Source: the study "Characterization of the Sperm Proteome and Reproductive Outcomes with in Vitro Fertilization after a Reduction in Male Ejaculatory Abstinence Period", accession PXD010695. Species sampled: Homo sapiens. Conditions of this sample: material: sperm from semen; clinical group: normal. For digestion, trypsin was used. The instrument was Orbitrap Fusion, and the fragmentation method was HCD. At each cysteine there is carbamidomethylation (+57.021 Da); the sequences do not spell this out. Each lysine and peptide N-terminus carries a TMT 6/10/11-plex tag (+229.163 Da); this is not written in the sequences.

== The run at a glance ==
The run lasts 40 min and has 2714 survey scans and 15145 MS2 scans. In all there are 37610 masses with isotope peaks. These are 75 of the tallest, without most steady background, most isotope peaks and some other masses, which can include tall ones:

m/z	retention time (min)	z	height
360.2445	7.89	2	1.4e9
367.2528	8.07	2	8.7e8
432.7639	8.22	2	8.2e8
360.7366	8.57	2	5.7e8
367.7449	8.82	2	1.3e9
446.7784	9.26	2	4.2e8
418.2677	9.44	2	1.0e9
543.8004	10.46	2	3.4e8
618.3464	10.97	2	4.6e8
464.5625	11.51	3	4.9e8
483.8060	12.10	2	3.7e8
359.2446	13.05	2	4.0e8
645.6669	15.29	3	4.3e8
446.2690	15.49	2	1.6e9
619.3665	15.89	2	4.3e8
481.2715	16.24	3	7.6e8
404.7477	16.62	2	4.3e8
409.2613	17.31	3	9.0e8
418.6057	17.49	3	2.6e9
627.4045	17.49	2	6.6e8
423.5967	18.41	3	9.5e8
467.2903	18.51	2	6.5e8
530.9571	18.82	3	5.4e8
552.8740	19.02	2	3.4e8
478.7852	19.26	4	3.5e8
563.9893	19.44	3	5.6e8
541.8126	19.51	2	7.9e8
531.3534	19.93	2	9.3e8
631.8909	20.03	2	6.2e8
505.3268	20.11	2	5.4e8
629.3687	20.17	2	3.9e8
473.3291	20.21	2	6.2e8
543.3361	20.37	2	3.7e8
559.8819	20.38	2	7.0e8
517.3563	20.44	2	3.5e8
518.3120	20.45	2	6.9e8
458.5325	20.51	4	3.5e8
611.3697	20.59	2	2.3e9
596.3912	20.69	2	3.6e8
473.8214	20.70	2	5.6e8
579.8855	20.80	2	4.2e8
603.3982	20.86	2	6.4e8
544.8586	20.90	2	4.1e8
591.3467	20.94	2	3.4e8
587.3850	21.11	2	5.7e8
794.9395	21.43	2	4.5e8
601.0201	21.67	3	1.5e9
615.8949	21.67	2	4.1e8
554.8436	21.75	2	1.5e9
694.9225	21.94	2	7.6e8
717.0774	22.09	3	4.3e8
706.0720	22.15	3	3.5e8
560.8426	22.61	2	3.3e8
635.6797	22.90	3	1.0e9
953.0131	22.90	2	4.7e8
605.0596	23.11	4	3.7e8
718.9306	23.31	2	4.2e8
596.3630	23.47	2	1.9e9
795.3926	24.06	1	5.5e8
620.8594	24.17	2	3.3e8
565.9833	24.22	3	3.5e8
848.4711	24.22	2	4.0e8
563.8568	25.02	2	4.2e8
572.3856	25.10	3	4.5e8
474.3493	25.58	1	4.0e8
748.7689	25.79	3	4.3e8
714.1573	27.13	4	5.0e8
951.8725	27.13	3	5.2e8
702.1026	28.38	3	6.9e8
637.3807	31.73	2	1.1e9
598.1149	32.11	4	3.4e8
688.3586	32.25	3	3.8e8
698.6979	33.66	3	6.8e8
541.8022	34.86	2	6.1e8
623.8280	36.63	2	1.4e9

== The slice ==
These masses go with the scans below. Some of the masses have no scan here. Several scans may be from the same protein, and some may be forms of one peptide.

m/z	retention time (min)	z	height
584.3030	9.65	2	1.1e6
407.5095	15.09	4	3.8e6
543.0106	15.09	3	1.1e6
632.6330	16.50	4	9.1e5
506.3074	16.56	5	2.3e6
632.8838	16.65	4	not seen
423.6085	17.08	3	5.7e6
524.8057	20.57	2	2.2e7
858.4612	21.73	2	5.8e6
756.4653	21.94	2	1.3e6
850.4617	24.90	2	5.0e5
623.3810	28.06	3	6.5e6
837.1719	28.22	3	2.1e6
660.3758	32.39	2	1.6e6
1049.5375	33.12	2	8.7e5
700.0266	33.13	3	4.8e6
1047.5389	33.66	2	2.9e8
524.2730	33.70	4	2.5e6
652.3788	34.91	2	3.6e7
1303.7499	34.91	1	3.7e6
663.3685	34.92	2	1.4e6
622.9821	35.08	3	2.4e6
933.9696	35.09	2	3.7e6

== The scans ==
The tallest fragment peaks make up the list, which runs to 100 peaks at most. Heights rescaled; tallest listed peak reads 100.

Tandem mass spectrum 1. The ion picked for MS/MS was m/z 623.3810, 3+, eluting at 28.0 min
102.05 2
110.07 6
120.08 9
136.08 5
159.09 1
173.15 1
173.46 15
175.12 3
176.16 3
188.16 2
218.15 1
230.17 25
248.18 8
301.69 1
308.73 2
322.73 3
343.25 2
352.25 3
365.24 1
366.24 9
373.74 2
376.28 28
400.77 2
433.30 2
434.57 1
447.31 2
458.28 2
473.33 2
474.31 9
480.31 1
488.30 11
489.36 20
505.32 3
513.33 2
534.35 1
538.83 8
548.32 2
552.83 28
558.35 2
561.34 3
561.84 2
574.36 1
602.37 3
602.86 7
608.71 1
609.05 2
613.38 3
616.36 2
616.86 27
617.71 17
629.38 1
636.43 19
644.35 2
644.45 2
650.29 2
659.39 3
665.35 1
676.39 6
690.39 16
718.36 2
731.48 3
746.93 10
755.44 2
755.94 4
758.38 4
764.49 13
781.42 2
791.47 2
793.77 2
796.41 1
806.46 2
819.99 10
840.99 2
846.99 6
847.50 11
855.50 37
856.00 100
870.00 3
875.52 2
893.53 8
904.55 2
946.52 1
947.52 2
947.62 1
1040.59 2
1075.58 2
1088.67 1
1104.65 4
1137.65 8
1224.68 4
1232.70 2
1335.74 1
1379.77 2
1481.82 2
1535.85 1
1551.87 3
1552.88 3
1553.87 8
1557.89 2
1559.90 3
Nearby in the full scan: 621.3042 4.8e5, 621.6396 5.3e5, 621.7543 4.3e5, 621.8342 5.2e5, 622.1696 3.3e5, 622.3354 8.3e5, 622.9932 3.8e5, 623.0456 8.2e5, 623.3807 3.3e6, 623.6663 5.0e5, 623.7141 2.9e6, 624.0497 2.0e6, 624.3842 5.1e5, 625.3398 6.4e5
Peptide candidates:
- GKSPFEQFLK	firm, 99%
Fragment ions: 376.28 is y1+; 489.36 is y2+; 636.43 is y3+; 764.49 is y4+; 893.53 is y5+; 1040.59 is y6+; 1137.65 is y7+; 1224.68 is y8+; 791.47 is y9++; 644.45 is b2+; 322.73 is b2++; 731.48 is b3+; 366.24 is b3++; 488.30 is b5++; 1104.65 is b6+; 552.83 is b6++; 1232.70 is b7+; 616.86 is b7++; 1379.77 is b8+; 690.39 is b8++; 746.93 is b9++; 875.52 is y5-H2O+; 617.71 is parent-NH3+++; 102.05 is immonium E; 120.08 is immonium F; 230.17 is cleaved tag

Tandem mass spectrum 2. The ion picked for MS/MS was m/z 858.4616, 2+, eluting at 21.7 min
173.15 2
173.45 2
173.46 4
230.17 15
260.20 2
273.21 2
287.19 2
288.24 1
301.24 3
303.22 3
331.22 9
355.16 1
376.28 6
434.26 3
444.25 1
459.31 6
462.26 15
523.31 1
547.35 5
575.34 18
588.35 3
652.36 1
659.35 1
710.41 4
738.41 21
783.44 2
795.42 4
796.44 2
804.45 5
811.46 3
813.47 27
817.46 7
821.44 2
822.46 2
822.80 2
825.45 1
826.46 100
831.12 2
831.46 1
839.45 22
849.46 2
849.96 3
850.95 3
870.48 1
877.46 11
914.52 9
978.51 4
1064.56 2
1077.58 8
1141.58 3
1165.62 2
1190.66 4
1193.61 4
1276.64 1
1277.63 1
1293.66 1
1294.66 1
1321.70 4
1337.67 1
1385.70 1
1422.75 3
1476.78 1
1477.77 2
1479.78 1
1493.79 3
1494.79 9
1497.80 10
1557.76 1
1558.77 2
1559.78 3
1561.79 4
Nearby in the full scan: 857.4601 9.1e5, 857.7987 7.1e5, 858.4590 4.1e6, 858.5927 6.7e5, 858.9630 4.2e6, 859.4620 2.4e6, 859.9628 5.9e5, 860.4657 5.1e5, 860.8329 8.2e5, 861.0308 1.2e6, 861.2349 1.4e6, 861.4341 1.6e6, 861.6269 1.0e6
Peptide candidates:
- TMLYTPQEM[Oxidation]K	firm, 99%
Fragment ions: 376.28 is y1+; 523.31 is y2+; 652.36 is y3+; 877.46 is y5+; 978.51 is y6+; 1141.58 is y7+; 1385.70 is y9+; 331.22 is b1+; 462.26 is b2+; 575.34 is b3+; 738.41 is b4+; 839.45 is b5+; 1064.56 is b7+; 1193.61 is b8+; 459.31 is y2-CH4SO+; 588.35 is y3-CH4SO+; 813.47 is y5-CH4SO+; 914.52 is y6-CH4SO+; 1077.58 is y7-CH4SO+; 1190.66 is y8-CH4SO+; 1321.70 is y9-CH4SO+; 444.25 is b2-H2O+; 821.44 is b5-H2O+; 1276.64 is b9-CH4SO+; 303.22 is a1+; 434.26 is a2+; 547.35 is a3+; 710.41 is a4+; 811.46 is a5+; 1165.62 is a8+; 826.46 is parent-CH4SO++; 849.46 is parent-H2O++; 355.16 is int(PQE); 230.17 is cleaved tag; 849.96 is parent-H2O++ isotope; 1277.63 is b9-CH4SO+ isotope

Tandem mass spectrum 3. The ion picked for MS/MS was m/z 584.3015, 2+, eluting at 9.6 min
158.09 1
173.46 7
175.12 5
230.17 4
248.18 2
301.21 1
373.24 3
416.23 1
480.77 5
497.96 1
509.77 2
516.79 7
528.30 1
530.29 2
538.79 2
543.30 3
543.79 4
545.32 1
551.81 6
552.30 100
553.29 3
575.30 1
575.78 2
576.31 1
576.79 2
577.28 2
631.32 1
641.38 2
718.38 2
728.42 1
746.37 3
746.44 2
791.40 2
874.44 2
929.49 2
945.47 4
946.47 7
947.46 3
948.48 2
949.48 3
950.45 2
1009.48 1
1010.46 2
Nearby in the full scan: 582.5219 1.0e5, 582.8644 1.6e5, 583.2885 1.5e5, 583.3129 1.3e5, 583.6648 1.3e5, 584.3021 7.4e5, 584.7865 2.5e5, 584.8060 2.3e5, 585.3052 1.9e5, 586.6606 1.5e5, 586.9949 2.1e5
Peptide candidates:
- M[Oxidation]NTLSSNR	good, 90%
Fragment ions: 175.12 is y1+; 576.31 is y5+; 791.40 is y7+; 158.09 is y1-NH3+; 528.30 is b3-CH4SO+; 641.38 is b4-CH4SO+; 728.42 is b5-CH4SO+; 929.49 is b7-CH4SO+; 552.30 is parent-CH4SO++; 575.30 is parent-H2O++; 575.78 is parent-NH3++; 230.17 is cleaved tag

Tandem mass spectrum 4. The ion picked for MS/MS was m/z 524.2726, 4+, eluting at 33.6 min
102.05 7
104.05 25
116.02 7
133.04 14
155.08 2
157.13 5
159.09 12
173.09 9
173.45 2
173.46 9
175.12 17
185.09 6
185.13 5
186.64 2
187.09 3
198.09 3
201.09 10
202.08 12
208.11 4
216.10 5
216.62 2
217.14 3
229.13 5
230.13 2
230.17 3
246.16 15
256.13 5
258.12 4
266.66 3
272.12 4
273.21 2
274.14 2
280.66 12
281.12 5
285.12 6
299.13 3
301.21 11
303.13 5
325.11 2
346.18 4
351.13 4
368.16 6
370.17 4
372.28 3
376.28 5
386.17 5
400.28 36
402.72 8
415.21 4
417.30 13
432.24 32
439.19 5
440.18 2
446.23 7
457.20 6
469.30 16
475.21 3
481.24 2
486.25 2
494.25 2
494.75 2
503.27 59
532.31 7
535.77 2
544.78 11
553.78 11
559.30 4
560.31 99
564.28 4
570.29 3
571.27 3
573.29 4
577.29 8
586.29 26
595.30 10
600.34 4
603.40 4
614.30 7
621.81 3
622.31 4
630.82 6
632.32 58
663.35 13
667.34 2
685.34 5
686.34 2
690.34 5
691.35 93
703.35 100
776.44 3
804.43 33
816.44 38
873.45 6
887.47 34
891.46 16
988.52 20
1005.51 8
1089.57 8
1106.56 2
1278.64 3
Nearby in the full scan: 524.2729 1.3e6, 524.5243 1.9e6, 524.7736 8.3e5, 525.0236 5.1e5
Peptide candidates:
- AVCMLSNTTAIAEAWAR	firm, 99%
Fragment ions: 175.12 is y1+; 246.16 is y2+; 432.24 is y3+; 216.62 is y3++; 503.27 is y4+; 632.32 is y5+; 703.35 is y6+; 816.44 is y7+; 887.47 is y8+; 988.52 is y9+; 1089.57 is y10+; 301.21 is b1+; 400.28 is b2+; 560.31 is b3+; 691.35 is b4+; 804.43 is b5+; 891.46 is b6+; 1005.51 is b7+; 1106.56 is b8+; 1278.64 is b10+; 229.13 is y2-NH3+; 415.21 is y3-NH3+; 208.11 is y3-NH3++; 486.25 is y4-NH3+; 614.30 is y5-H2O+; 685.34 is y6-H2O+; 873.45 is b6-H2O+; 273.21 is a1+; 372.28 is a2+; 532.31 is a3+; 663.35 is a4+; 776.44 is a5+; 155.08 is int(TA-H2O); 157.13 is int(AI-CO); 173.09 is int(TA); 185.13 is int(AI); 198.09 is int(NT-H2O); 201.09 is int(AE); 202.08 is int(SN); 216.10 is int(NT); 230.13 is int(AW-CO); 256.13 is int(TTA-H2O); 258.12 is int(AW); 272.12 is int(AEA); 274.14 is int(TTA); 285.12 is int(SNT-H2O); 303.13 is int(SNT); 102.05 is immonium E; 104.05 is immonium M; 133.04 is immonium C(cam); 159.09 is immonium W; 230.17 is cleaved tag

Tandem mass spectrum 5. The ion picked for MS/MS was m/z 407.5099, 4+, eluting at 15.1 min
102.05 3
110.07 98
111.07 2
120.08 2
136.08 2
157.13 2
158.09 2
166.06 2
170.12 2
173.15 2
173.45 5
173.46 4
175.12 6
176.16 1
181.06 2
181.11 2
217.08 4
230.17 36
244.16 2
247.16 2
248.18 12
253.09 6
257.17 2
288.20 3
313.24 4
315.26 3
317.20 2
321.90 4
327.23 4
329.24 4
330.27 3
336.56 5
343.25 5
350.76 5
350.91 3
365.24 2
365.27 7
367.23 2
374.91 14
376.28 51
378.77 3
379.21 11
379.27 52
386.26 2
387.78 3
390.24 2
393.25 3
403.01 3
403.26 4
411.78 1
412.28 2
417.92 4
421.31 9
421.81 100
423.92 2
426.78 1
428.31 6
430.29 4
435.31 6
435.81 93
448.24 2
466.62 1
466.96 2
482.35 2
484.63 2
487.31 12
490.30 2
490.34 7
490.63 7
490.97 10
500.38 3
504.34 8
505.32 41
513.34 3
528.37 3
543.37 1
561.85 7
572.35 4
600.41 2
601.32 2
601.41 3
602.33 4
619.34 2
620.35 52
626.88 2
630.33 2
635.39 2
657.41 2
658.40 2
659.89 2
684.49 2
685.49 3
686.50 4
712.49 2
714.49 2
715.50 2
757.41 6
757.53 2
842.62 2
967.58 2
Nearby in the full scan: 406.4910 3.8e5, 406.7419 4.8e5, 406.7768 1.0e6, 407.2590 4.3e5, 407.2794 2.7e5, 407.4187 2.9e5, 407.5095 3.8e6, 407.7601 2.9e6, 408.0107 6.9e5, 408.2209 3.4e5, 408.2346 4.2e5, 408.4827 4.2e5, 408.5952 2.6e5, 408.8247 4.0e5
Peptide candidates:
- IKGIHDEK	firm, 99%
Fragment ions: 376.28 is y1+; 505.32 is y2+; 620.35 is y3+; 757.41 is y4+; 379.21 is y4++; 343.25 is b1+; 350.76 is b2++; 757.53 is b3+; 379.27 is b3++; 435.81 is b4++; 504.34 is b5++; 336.56 is b5+++; 561.85 is b6++; 374.91 is b6+++; 417.92 is b7+++; 487.31 is y2-H2O+; 244.16 is y2-H2O++; 602.33 is y3-H2O+; 315.26 is a1+; 403.01 is parent-H2O++++; 403.26 is parent-NH3++++; 253.09 is int(HD); 528.37 is int(KGI); 102.05 is immonium E; 110.07 is immonium H; 230.17 is cleaved tag

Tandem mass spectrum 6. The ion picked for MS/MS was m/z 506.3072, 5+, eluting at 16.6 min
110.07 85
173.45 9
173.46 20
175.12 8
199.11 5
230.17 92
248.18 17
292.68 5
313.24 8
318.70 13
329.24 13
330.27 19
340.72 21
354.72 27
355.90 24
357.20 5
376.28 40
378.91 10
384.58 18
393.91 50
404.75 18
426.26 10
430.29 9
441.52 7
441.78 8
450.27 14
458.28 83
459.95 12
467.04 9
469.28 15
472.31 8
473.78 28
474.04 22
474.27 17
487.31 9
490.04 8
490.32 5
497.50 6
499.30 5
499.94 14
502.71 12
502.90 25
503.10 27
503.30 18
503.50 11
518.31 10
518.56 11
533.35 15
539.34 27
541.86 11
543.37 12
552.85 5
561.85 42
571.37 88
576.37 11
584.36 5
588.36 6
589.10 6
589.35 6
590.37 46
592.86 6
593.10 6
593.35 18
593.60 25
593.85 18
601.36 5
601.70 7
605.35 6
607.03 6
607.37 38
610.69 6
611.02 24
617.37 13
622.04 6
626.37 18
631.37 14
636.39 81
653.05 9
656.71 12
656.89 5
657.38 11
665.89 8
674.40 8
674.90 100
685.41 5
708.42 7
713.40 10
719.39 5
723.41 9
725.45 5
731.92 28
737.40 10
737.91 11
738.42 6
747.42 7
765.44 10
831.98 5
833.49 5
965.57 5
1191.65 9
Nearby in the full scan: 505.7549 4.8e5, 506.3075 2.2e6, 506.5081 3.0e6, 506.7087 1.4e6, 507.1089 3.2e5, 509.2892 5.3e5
Peptide candidates:
- VELHKNPEKEPYK	firm, 99%
Fragment ions: 376.28 is y1+; 539.34 is y2+; 636.39 is y3+; 318.70 is y3++; 765.44 is y4+; 561.85 is y5++; 626.37 is y6++; 674.90 is y7++; 450.27 is y7+++; 731.92 is y8++; 607.37 is y9+++; 653.05 is y10+++; 329.24 is b1+; 458.28 is b2+; 571.37 is b3+; 708.42 is b4+; 354.72 is b4++; 533.35 is b5++; 355.90 is b5+++; 590.37 is b6++; 393.91 is b6+++; 426.26 is b7+++; 469.28 is b8+++; 588.36 is b9+++; 631.37 is b10+++; 747.42 is y4-H2O+; 552.85 is y5-H2O++; 617.37 is y6-H2O++; 665.89 is y7-H2O++; 723.41 is y8-NH3++; 430.29 is a2+; 543.37 is a3+; 502.71 is parent-H2O^5; 502.90 is parent-NH3^5; 472.31 is int(KN); 487.31 is int(EK); 584.36 is int(PEK); 713.40 is int(PEKE); 110.07 is immonium H; 230.17 is cleaved tag; 503.10 is parent-NH3^5 isotope; 503.30 is parent-NH3^5 2nd isotope; 503.50 is parent-NH3^5 3rd isotope

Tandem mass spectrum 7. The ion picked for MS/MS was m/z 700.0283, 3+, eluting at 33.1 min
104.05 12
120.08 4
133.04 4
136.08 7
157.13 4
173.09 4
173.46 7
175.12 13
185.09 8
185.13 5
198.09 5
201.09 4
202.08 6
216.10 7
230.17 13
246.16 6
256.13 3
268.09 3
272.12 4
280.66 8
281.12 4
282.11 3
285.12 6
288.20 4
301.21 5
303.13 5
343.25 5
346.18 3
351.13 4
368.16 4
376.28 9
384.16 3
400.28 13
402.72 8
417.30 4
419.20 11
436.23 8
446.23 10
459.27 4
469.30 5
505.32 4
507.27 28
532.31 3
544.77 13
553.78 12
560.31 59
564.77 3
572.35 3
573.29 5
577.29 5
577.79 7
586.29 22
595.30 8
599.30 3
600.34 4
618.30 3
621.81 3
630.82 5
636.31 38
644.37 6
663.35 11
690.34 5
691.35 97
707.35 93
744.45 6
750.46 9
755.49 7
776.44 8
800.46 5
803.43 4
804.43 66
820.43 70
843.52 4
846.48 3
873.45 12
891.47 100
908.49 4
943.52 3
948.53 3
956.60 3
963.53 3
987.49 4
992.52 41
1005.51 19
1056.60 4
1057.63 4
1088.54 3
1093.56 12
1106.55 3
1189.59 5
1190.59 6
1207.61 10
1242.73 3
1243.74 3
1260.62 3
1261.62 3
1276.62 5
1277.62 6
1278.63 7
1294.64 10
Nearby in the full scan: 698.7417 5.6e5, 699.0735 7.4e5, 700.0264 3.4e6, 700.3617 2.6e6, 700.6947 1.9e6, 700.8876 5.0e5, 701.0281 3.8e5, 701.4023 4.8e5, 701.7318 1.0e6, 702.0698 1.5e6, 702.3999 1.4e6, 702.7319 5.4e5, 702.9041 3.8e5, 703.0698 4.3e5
Compared with scan 4, the neutral mass is about 4.00 Da heavier. The peaks in common include that scan's b4+, b5+, b6+, b7+, b8+, b10+, y1+ and y2+. Shifted by that mass: scan 4's y3+ to 436.23, y4+ to 507.27, y5+ to 636.31, y6+ to 707.35, y7+ to 820.43.
Peptide candidates:
- AVCMLSNTTAIAEAW[Trp->Kynurenin]AR	good, 90%
Fragment ions: 175.12 is y1+; 246.16 is y2+; 436.23 is y3+; 507.27 is y4+; 636.31 is y5+; 707.35 is y6+; 820.43 is y7+; 446.23 is y8++; 992.52 is y9+; 1093.56 is y10+; 1294.64 is y12+; 301.21 is b1+; 400.28 is b2+; 560.31 is b3+; 691.35 is b4+; 804.43 is b5+; 891.47 is b6+; 1005.51 is b7+; 1106.55 is b8+; 1207.61 is b9+; 1278.63 is b10+; 419.20 is y3-NH3+; 618.30 is y5-H2O+; 595.30 is y11-H2O++; 1276.62 is y12-H2O+; 1277.62 is y12-NH3+; 873.45 is b6-H2O+; 987.49 is b7-H2O+; 1088.54 is b8-H2O+; 1189.59 is b9-H2O+; 1260.62 is b10-H2O+; 1261.62 is b10-NH3+; 532.31 is a3+; 663.35 is a4+; 776.44 is a5+; 157.13 is int(AI-CO); 173.09 is int(TA); 185.13 is int(AI); 198.09 is int(NT-H2O); 201.09 is int(AE); 202.08 is int(SN); 216.10 is int(NT); 272.12 is int(AEA); 285.12 is int(SNT-H2O); 303.13 is int(SNT); 104.05 is immonium M; 133.04 is immonium C(cam); 230.17 is cleaved tag; 1190.59 is b9-H2O+ isotope

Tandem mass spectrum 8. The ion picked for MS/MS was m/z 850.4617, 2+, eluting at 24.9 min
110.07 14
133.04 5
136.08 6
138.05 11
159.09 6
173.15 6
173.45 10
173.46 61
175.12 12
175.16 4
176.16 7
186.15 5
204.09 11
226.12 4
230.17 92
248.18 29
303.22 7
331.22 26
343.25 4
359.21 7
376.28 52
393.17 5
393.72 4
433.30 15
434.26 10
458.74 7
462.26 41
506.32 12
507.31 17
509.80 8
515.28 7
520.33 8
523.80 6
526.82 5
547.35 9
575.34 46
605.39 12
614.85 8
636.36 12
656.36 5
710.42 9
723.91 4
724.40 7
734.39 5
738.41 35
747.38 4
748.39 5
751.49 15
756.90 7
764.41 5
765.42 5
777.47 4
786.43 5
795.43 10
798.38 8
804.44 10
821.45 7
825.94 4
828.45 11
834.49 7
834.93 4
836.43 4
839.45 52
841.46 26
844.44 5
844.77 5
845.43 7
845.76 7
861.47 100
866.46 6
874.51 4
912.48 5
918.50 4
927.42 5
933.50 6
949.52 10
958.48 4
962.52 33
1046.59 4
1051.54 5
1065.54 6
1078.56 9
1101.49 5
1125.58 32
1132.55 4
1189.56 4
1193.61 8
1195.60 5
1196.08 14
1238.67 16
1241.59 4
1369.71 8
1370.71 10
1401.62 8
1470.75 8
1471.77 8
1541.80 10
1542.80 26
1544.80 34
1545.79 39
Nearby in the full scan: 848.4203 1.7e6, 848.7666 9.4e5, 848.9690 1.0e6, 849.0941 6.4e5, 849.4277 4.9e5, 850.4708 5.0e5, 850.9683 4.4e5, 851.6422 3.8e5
Relative to scan 2, this peptide measures about 16.00 Da lighter. The peaks in common include scan 2's b1+, b2+, b3+, b4+, b5+, b8+ and y1+. Moved by the same mass: scan 2's y2+ to 507.31, y3+ to 636.36, y5+ to 861.47, y6+ to 962.52, y7+ to 1125.58.
Peptide candidates:
- TMLYTPQEMK	firm, 99%
Fragment ions: 376.28 is y1+; 507.31 is y2+; 636.36 is y3+; 764.41 is y4+; 861.47 is y5+; 962.52 is y6+; 1125.58 is y7+; 1238.67 is y8+; 1369.71 is y9+; 331.22 is b1+; 462.26 is b2+; 575.34 is b3+; 738.41 is b4+; 839.45 is b5+; 1193.61 is b8+; 844.44 is y5-NH3+; 918.50 is b6-H2O+; 303.22 is a1+; 434.26 is a2+; 547.35 is a3+; 841.46 is parent-H2O++; 226.12 is int(PQ); 136.08 is immonium Y; 230.17 is cleaved tag; 1370.71 is y9+ isotope

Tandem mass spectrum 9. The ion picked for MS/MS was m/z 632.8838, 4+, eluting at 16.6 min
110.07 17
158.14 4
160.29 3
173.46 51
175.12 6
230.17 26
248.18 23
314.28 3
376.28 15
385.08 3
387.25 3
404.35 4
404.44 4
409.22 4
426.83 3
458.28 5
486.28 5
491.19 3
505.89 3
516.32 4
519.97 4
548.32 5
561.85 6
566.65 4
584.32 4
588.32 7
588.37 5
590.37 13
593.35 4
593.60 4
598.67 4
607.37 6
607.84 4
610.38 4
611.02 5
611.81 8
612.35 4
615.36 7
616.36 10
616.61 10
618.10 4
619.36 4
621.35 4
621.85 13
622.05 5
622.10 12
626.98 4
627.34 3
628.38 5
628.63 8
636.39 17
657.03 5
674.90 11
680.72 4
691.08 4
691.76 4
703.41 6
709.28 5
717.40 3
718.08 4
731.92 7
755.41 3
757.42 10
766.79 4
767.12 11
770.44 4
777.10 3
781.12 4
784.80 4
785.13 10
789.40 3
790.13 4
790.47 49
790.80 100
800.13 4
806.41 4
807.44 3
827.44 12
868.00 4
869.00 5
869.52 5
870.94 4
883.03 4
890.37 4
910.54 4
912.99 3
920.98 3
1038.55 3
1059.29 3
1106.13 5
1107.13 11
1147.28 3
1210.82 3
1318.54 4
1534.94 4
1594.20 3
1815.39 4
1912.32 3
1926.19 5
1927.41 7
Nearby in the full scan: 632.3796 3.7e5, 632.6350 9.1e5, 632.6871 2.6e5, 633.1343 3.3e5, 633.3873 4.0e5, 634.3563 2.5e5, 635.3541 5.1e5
Peptide candidates:
- VELHKNPEKEPYK selected as M+1	firm, 99%
Fragment ions: 376.28 is y1+; 636.39 is y3+; 561.85 is y5++; 674.90 is y7++; 731.92 is y8++; 910.54 is y9++; 607.37 is y9+++; 458.28 is b2+; 590.37 is b6++; 703.41 is b8++; 588.37 is b9+++; 718.08 is b12+++; 619.36 is y3-NH3+; 110.07 is immonium H; 230.17 is cleaved tag

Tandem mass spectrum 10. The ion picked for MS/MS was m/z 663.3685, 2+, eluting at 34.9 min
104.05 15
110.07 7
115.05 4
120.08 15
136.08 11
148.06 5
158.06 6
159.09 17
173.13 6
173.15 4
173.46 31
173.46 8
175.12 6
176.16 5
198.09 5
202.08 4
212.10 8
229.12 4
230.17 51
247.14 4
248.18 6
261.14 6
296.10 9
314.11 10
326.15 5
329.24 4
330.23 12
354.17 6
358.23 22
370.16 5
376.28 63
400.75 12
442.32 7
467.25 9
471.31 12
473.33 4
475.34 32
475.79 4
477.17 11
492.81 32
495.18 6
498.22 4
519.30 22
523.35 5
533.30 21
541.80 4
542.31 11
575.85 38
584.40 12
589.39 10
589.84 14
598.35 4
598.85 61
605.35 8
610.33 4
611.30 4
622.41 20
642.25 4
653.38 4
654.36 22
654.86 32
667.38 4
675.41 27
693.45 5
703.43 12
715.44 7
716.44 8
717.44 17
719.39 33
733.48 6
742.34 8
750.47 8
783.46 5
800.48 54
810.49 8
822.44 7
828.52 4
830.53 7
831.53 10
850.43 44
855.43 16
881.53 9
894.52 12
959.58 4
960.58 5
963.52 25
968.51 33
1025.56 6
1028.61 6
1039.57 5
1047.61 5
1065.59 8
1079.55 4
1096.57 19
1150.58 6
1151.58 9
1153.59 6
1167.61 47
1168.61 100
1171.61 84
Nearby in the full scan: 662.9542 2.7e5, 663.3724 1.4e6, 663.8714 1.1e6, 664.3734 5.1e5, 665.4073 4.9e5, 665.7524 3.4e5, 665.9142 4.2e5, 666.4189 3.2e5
Peptide candidates: no reliable match

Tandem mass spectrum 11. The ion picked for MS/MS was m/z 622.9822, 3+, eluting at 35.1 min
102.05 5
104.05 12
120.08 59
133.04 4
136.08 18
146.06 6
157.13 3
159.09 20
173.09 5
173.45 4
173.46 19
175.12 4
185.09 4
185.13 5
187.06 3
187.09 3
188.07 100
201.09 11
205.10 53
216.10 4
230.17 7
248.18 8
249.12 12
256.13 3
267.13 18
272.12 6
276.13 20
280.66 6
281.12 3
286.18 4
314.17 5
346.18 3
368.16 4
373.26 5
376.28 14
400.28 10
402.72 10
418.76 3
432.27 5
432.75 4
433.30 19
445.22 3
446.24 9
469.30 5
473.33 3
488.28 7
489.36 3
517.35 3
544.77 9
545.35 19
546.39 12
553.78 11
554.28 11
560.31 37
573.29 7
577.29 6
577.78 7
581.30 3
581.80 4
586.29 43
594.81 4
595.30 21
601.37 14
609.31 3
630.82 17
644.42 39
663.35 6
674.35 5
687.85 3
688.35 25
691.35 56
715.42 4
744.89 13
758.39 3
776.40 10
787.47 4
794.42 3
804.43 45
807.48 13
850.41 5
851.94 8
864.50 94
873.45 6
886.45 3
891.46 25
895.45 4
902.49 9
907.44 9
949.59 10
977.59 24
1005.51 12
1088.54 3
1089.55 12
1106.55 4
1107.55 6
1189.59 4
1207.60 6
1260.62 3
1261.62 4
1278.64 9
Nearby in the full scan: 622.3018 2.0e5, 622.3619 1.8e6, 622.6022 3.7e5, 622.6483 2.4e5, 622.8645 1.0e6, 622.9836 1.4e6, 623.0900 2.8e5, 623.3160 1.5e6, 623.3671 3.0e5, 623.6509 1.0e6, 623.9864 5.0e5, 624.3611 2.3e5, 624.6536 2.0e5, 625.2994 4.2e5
Relative to scan 4, the neutral mass is about 227.14 Da lighter. The peaks in common include scan 4's b2+, b3+, b4+, b5+, b6+, b7+, b8+ and b10+. Moved by the same mass: scan 4's y3+ to 205.10 (y1+ here), y4+ to 276.13 (y2+ here).
Peptide candidates:
- AVCMLSNTTAIAEAW	firm, 99%
Fragment ions: 205.10 is y1+; 276.13 is y2+; 400.28 is b2+; 560.31 is b3+; 691.35 is b4+; 804.43 is b5+; 891.46 is b6+; 1005.51 is b7+; 1106.55 is b8+; 1207.60 is b9+; 1278.64 is b10+; 187.09 is y1-H2O+; 873.45 is b6-H2O+; 1088.54 is b8-H2O+; 1189.59 is b9-H2O+; 1260.62 is b10-H2O+; 663.35 is a4+; 272.12 is int(AEA); 286.18 is int(TAI); 314.17 is int(IAE); 102.05 is immonium E; 104.05 is immonium M; 133.04 is immonium C(cam); 159.09 is immonium W; 230.17 is cleaved tag; 1261.62 is b10-H2O+ isotope

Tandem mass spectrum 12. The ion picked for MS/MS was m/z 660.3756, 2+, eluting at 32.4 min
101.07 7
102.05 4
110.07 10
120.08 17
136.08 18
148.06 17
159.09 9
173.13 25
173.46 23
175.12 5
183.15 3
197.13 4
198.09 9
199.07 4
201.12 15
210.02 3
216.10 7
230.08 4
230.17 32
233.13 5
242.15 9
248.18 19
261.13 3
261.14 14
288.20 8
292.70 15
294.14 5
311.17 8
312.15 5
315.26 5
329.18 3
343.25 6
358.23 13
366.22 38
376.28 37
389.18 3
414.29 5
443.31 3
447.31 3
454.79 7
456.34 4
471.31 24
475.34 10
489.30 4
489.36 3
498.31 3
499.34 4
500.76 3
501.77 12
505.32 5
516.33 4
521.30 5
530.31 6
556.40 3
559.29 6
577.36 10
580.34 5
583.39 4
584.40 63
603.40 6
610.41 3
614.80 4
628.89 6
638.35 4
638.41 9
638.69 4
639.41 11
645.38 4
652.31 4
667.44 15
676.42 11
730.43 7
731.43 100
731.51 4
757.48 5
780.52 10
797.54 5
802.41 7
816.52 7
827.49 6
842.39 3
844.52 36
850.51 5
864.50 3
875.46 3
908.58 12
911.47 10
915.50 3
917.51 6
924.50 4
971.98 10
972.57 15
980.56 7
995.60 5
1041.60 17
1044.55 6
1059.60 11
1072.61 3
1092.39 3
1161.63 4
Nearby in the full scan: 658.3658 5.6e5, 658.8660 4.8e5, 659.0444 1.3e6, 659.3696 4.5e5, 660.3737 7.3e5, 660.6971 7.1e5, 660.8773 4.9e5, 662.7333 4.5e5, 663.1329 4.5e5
Peptide candidates:
- QLLM[Oxidation]LQSLE	firm, 99%
Fragment ions: 148.06 is y1+; 261.14 is y2+; 358.23 is b1+; 471.31 is b2+; 584.40 is b3+; 731.43 is b4+; 844.52 is b5+; 972.57 is b6+; 1059.60 is b7+; 667.44 is b4-CH4SO+; 780.52 is b5-CH4SO+; 827.49 is b5-NH3+; 908.58 is b6-CH4SO+; 995.60 is b7-CH4SO+; 1041.60 is b7-H2O+; 443.31 is a2+; 556.40 is a3+; 816.52 is a5+; 311.17 is int(LQS-H2O); 329.18 is int(LQS); 389.18 is int(M[Oxidation]LQ); 101.07 is immonium Q; 102.05 is immonium E; 230.17 is cleaved tag

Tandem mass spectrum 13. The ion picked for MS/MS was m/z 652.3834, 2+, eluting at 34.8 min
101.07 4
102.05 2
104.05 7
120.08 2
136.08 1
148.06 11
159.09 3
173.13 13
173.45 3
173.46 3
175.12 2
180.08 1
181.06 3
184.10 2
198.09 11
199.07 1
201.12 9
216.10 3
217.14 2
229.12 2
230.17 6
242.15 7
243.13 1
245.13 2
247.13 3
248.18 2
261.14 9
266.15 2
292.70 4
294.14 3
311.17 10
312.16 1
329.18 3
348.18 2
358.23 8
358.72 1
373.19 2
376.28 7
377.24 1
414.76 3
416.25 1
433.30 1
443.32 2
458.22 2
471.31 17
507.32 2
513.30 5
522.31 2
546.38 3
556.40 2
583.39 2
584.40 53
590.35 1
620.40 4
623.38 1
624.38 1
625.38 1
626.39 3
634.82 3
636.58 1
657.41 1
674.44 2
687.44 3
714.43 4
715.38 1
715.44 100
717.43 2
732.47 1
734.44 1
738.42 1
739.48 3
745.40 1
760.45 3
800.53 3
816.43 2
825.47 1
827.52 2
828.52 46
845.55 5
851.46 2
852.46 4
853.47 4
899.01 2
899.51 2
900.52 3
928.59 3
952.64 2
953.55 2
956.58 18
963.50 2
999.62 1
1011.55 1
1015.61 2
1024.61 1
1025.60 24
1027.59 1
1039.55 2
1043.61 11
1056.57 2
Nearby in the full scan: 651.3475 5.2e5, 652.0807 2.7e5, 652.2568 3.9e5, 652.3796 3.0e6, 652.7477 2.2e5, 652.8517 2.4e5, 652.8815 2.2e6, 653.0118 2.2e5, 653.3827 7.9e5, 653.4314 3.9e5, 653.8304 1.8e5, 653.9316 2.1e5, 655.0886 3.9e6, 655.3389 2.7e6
Relative to scan 12, the neutral mass is about 15.98 Da lighter. Recurring here: scan 12's b1+, b2+, b3+, y1+ and y2+. Moved by the same mass: that scan's b4+ to 715.44, b5+ to 828.52, b6+ to 956.58, b7+ to 1043.61.
Peptide candidates:
- QLLMLQSLE	good, 90%
Fragment ions: 148.06 is y1+; 261.14 is y2+; 348.18 is y3+; 358.23 is b1+; 471.31 is b2+; 584.40 is b3+; 715.44 is b4+; 828.52 is b5+; 956.58 is b6+; 1043.61 is b7+; 243.13 is y2-H2O+; 458.22 is y4-H2O+; 1025.60 is b7-H2O+; 443.32 is a2+; 556.40 is a3+; 687.44 is a4+; 800.53 is a5+; 928.59 is a6+; 1015.61 is a7+; 173.13 is int(SL-CO); 198.09 is int(QS-H2O); 201.12 is int(SL); 216.10 is int(QS); 217.14 is int(LM-CO); 242.15 is int(LQ); 245.13 is int(LM); 311.17 is int(LQS-H2O); 329.18 is int(LQS); 373.19 is int(MLQ); 101.07 is immonium Q; 102.05 is immonium E; 104.05 is immonium M; 230.17 is cleaved tag

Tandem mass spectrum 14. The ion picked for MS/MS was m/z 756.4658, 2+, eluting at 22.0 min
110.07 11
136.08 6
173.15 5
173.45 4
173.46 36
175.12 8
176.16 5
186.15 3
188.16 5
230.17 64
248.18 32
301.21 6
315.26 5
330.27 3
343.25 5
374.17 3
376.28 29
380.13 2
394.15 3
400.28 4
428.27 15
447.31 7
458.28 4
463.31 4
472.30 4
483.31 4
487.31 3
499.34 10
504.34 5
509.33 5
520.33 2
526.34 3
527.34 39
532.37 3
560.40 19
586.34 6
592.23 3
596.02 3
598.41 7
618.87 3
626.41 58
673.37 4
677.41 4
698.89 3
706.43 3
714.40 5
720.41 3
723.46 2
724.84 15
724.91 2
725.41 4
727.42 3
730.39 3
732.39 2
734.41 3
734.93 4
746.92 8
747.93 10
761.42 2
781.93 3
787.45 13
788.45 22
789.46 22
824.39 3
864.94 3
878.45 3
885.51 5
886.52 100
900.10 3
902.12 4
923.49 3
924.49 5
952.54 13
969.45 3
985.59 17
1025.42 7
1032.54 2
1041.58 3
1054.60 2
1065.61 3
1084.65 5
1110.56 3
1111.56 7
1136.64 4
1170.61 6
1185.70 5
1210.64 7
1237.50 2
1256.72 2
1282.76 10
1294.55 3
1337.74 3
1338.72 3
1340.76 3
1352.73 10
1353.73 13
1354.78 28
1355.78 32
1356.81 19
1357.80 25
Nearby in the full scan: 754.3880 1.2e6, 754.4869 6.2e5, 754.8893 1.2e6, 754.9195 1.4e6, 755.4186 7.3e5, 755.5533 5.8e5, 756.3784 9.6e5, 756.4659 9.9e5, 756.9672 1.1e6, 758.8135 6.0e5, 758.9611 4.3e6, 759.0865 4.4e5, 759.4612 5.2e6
Peptide candidates:
- PTVVPGGDLAK	firm, 99%
Fragment ions: 376.28 is y1+; 447.31 is y2+; 560.40 is y3+; 789.46 is y6+; 886.52 is y7+; 985.59 is y8+; 1084.65 is y9+; 1185.70 is y10+; 428.27 is b2+; 527.34 is b3+; 626.41 is b4+; 723.46 is b5+; 952.54 is b8+; 1065.61 is b9+; 1136.64 is b10+; 509.33 is b3-H2O+; 400.28 is a2+; 499.34 is a3+; 598.41 is a4+; 230.17 is cleaved tag

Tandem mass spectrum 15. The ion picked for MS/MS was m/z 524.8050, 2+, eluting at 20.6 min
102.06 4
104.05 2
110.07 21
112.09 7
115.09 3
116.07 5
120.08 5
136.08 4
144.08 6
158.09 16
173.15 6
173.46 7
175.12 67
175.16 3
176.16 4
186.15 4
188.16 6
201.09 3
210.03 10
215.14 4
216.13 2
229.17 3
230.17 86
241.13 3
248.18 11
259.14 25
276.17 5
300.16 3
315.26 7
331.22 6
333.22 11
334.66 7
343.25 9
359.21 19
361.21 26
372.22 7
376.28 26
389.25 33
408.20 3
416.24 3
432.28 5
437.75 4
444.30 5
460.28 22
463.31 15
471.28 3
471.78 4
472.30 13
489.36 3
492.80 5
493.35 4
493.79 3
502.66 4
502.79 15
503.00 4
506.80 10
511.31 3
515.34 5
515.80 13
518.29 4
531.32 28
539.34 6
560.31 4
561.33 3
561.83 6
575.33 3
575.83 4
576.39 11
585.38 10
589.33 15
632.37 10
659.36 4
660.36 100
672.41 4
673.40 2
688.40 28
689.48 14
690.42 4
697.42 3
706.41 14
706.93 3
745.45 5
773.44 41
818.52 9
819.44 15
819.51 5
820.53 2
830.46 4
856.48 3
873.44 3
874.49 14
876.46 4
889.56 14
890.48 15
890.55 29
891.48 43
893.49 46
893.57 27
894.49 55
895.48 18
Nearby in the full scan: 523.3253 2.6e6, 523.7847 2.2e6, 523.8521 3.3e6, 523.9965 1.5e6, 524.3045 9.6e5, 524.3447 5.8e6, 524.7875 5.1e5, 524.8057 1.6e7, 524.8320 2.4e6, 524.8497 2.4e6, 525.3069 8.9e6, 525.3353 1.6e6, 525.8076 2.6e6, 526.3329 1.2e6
Peptide candidates:
- MVAELTR	firm, 99%
Fragment ions: 175.12 is y1+; 276.17 is y2+; 389.25 is y3+; 518.29 is y4+; 589.33 is y5+; 688.40 is y6+; 361.21 is b1+; 460.28 is b2+; 531.32 is b3+; 660.36 is b4+; 773.44 is b5+; 874.49 is b6+; 158.09 is y1-NH3+; 259.14 is y2-NH3+; 372.22 is y3-NH3+; 856.48 is b6-H2O+; 333.22 is a1+; 432.28 is a2+; 632.37 is a4+; 745.45 is a5+; 515.80 is parent-H2O++; 300.16 is int(VAE); 102.06 is immonium E; 104.05 is immonium M; 112.09 is immonium R-NH3; 230.17 is cleaved tag

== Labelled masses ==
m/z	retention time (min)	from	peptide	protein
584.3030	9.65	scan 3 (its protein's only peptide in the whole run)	M[Oxidation]NTLSSNR	TESK2 (rests on one peptide)
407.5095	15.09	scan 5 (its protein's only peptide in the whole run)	IKGIHDEK	ADAM7 (rests on one peptide)
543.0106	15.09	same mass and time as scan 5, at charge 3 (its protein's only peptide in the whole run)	IKGIHDEK	ADAM7 (rests on one peptide)
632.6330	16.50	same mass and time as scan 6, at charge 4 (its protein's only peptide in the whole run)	VELHKNPEKEPYK	KIFBP (rests on one peptide)
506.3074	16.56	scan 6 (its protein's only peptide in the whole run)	VELHKNPEKEPYK	KIFBP (rests on one peptide)
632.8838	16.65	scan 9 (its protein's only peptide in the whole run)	VELHKNPEKEPYK selected as M+1	KIFBP (rests on one peptide)
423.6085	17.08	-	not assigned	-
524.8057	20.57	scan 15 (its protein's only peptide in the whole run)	MVAELTR	SPMIP4 (rests on one peptide)
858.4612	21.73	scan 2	TMLYTPQEM[Oxidation]K	RUVBL1
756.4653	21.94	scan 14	PTVVPGGDLAK	TUBA3C (or a close relative)
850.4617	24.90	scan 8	TMLYTPQEMK	RUVBL1
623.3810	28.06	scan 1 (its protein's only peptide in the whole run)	GKSPFEQFLK	FAM3D (rests on one peptide)
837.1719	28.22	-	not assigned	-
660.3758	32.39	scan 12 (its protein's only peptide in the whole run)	QLLM[Oxidation]LQSLE	AP2S1 (rests on one peptide)
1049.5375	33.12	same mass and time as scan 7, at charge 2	AVCMLSNTTAIAEAW[Trp->Kynurenin]AR	TUBA3C (or a close relative)
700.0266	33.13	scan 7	AVCMLSNTTAIAEAW[Trp->Kynurenin]AR	TUBA3C (or a close relative)
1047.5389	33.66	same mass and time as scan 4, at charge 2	AVCMLSNTTAIAEAWAR	TUBA3C (or a close relative)
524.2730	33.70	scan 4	AVCMLSNTTAIAEAWAR	TUBA3C (or a close relative)
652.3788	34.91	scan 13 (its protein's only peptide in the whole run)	QLLMLQSLE	AP2S1 (rests on one peptide)
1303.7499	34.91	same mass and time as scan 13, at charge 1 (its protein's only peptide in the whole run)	QLLMLQSLE	AP2S1 (rests on one peptide)
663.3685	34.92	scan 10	not assigned	-
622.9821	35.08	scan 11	AVCMLSNTTAIAEAW	TUBA3C (or a close relative)
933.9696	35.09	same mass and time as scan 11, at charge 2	AVCMLSNTTAIAEAW	TUBA3C (or a close relative)

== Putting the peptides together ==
- Scans 4, 7, 11 and 14: 3 peptides of Tubulin alpha-3C chain (TUBA3C, P0DPH7). These scans cover residues 360-370 and 374-390 of its 450 residues. Each could also come from a close relative.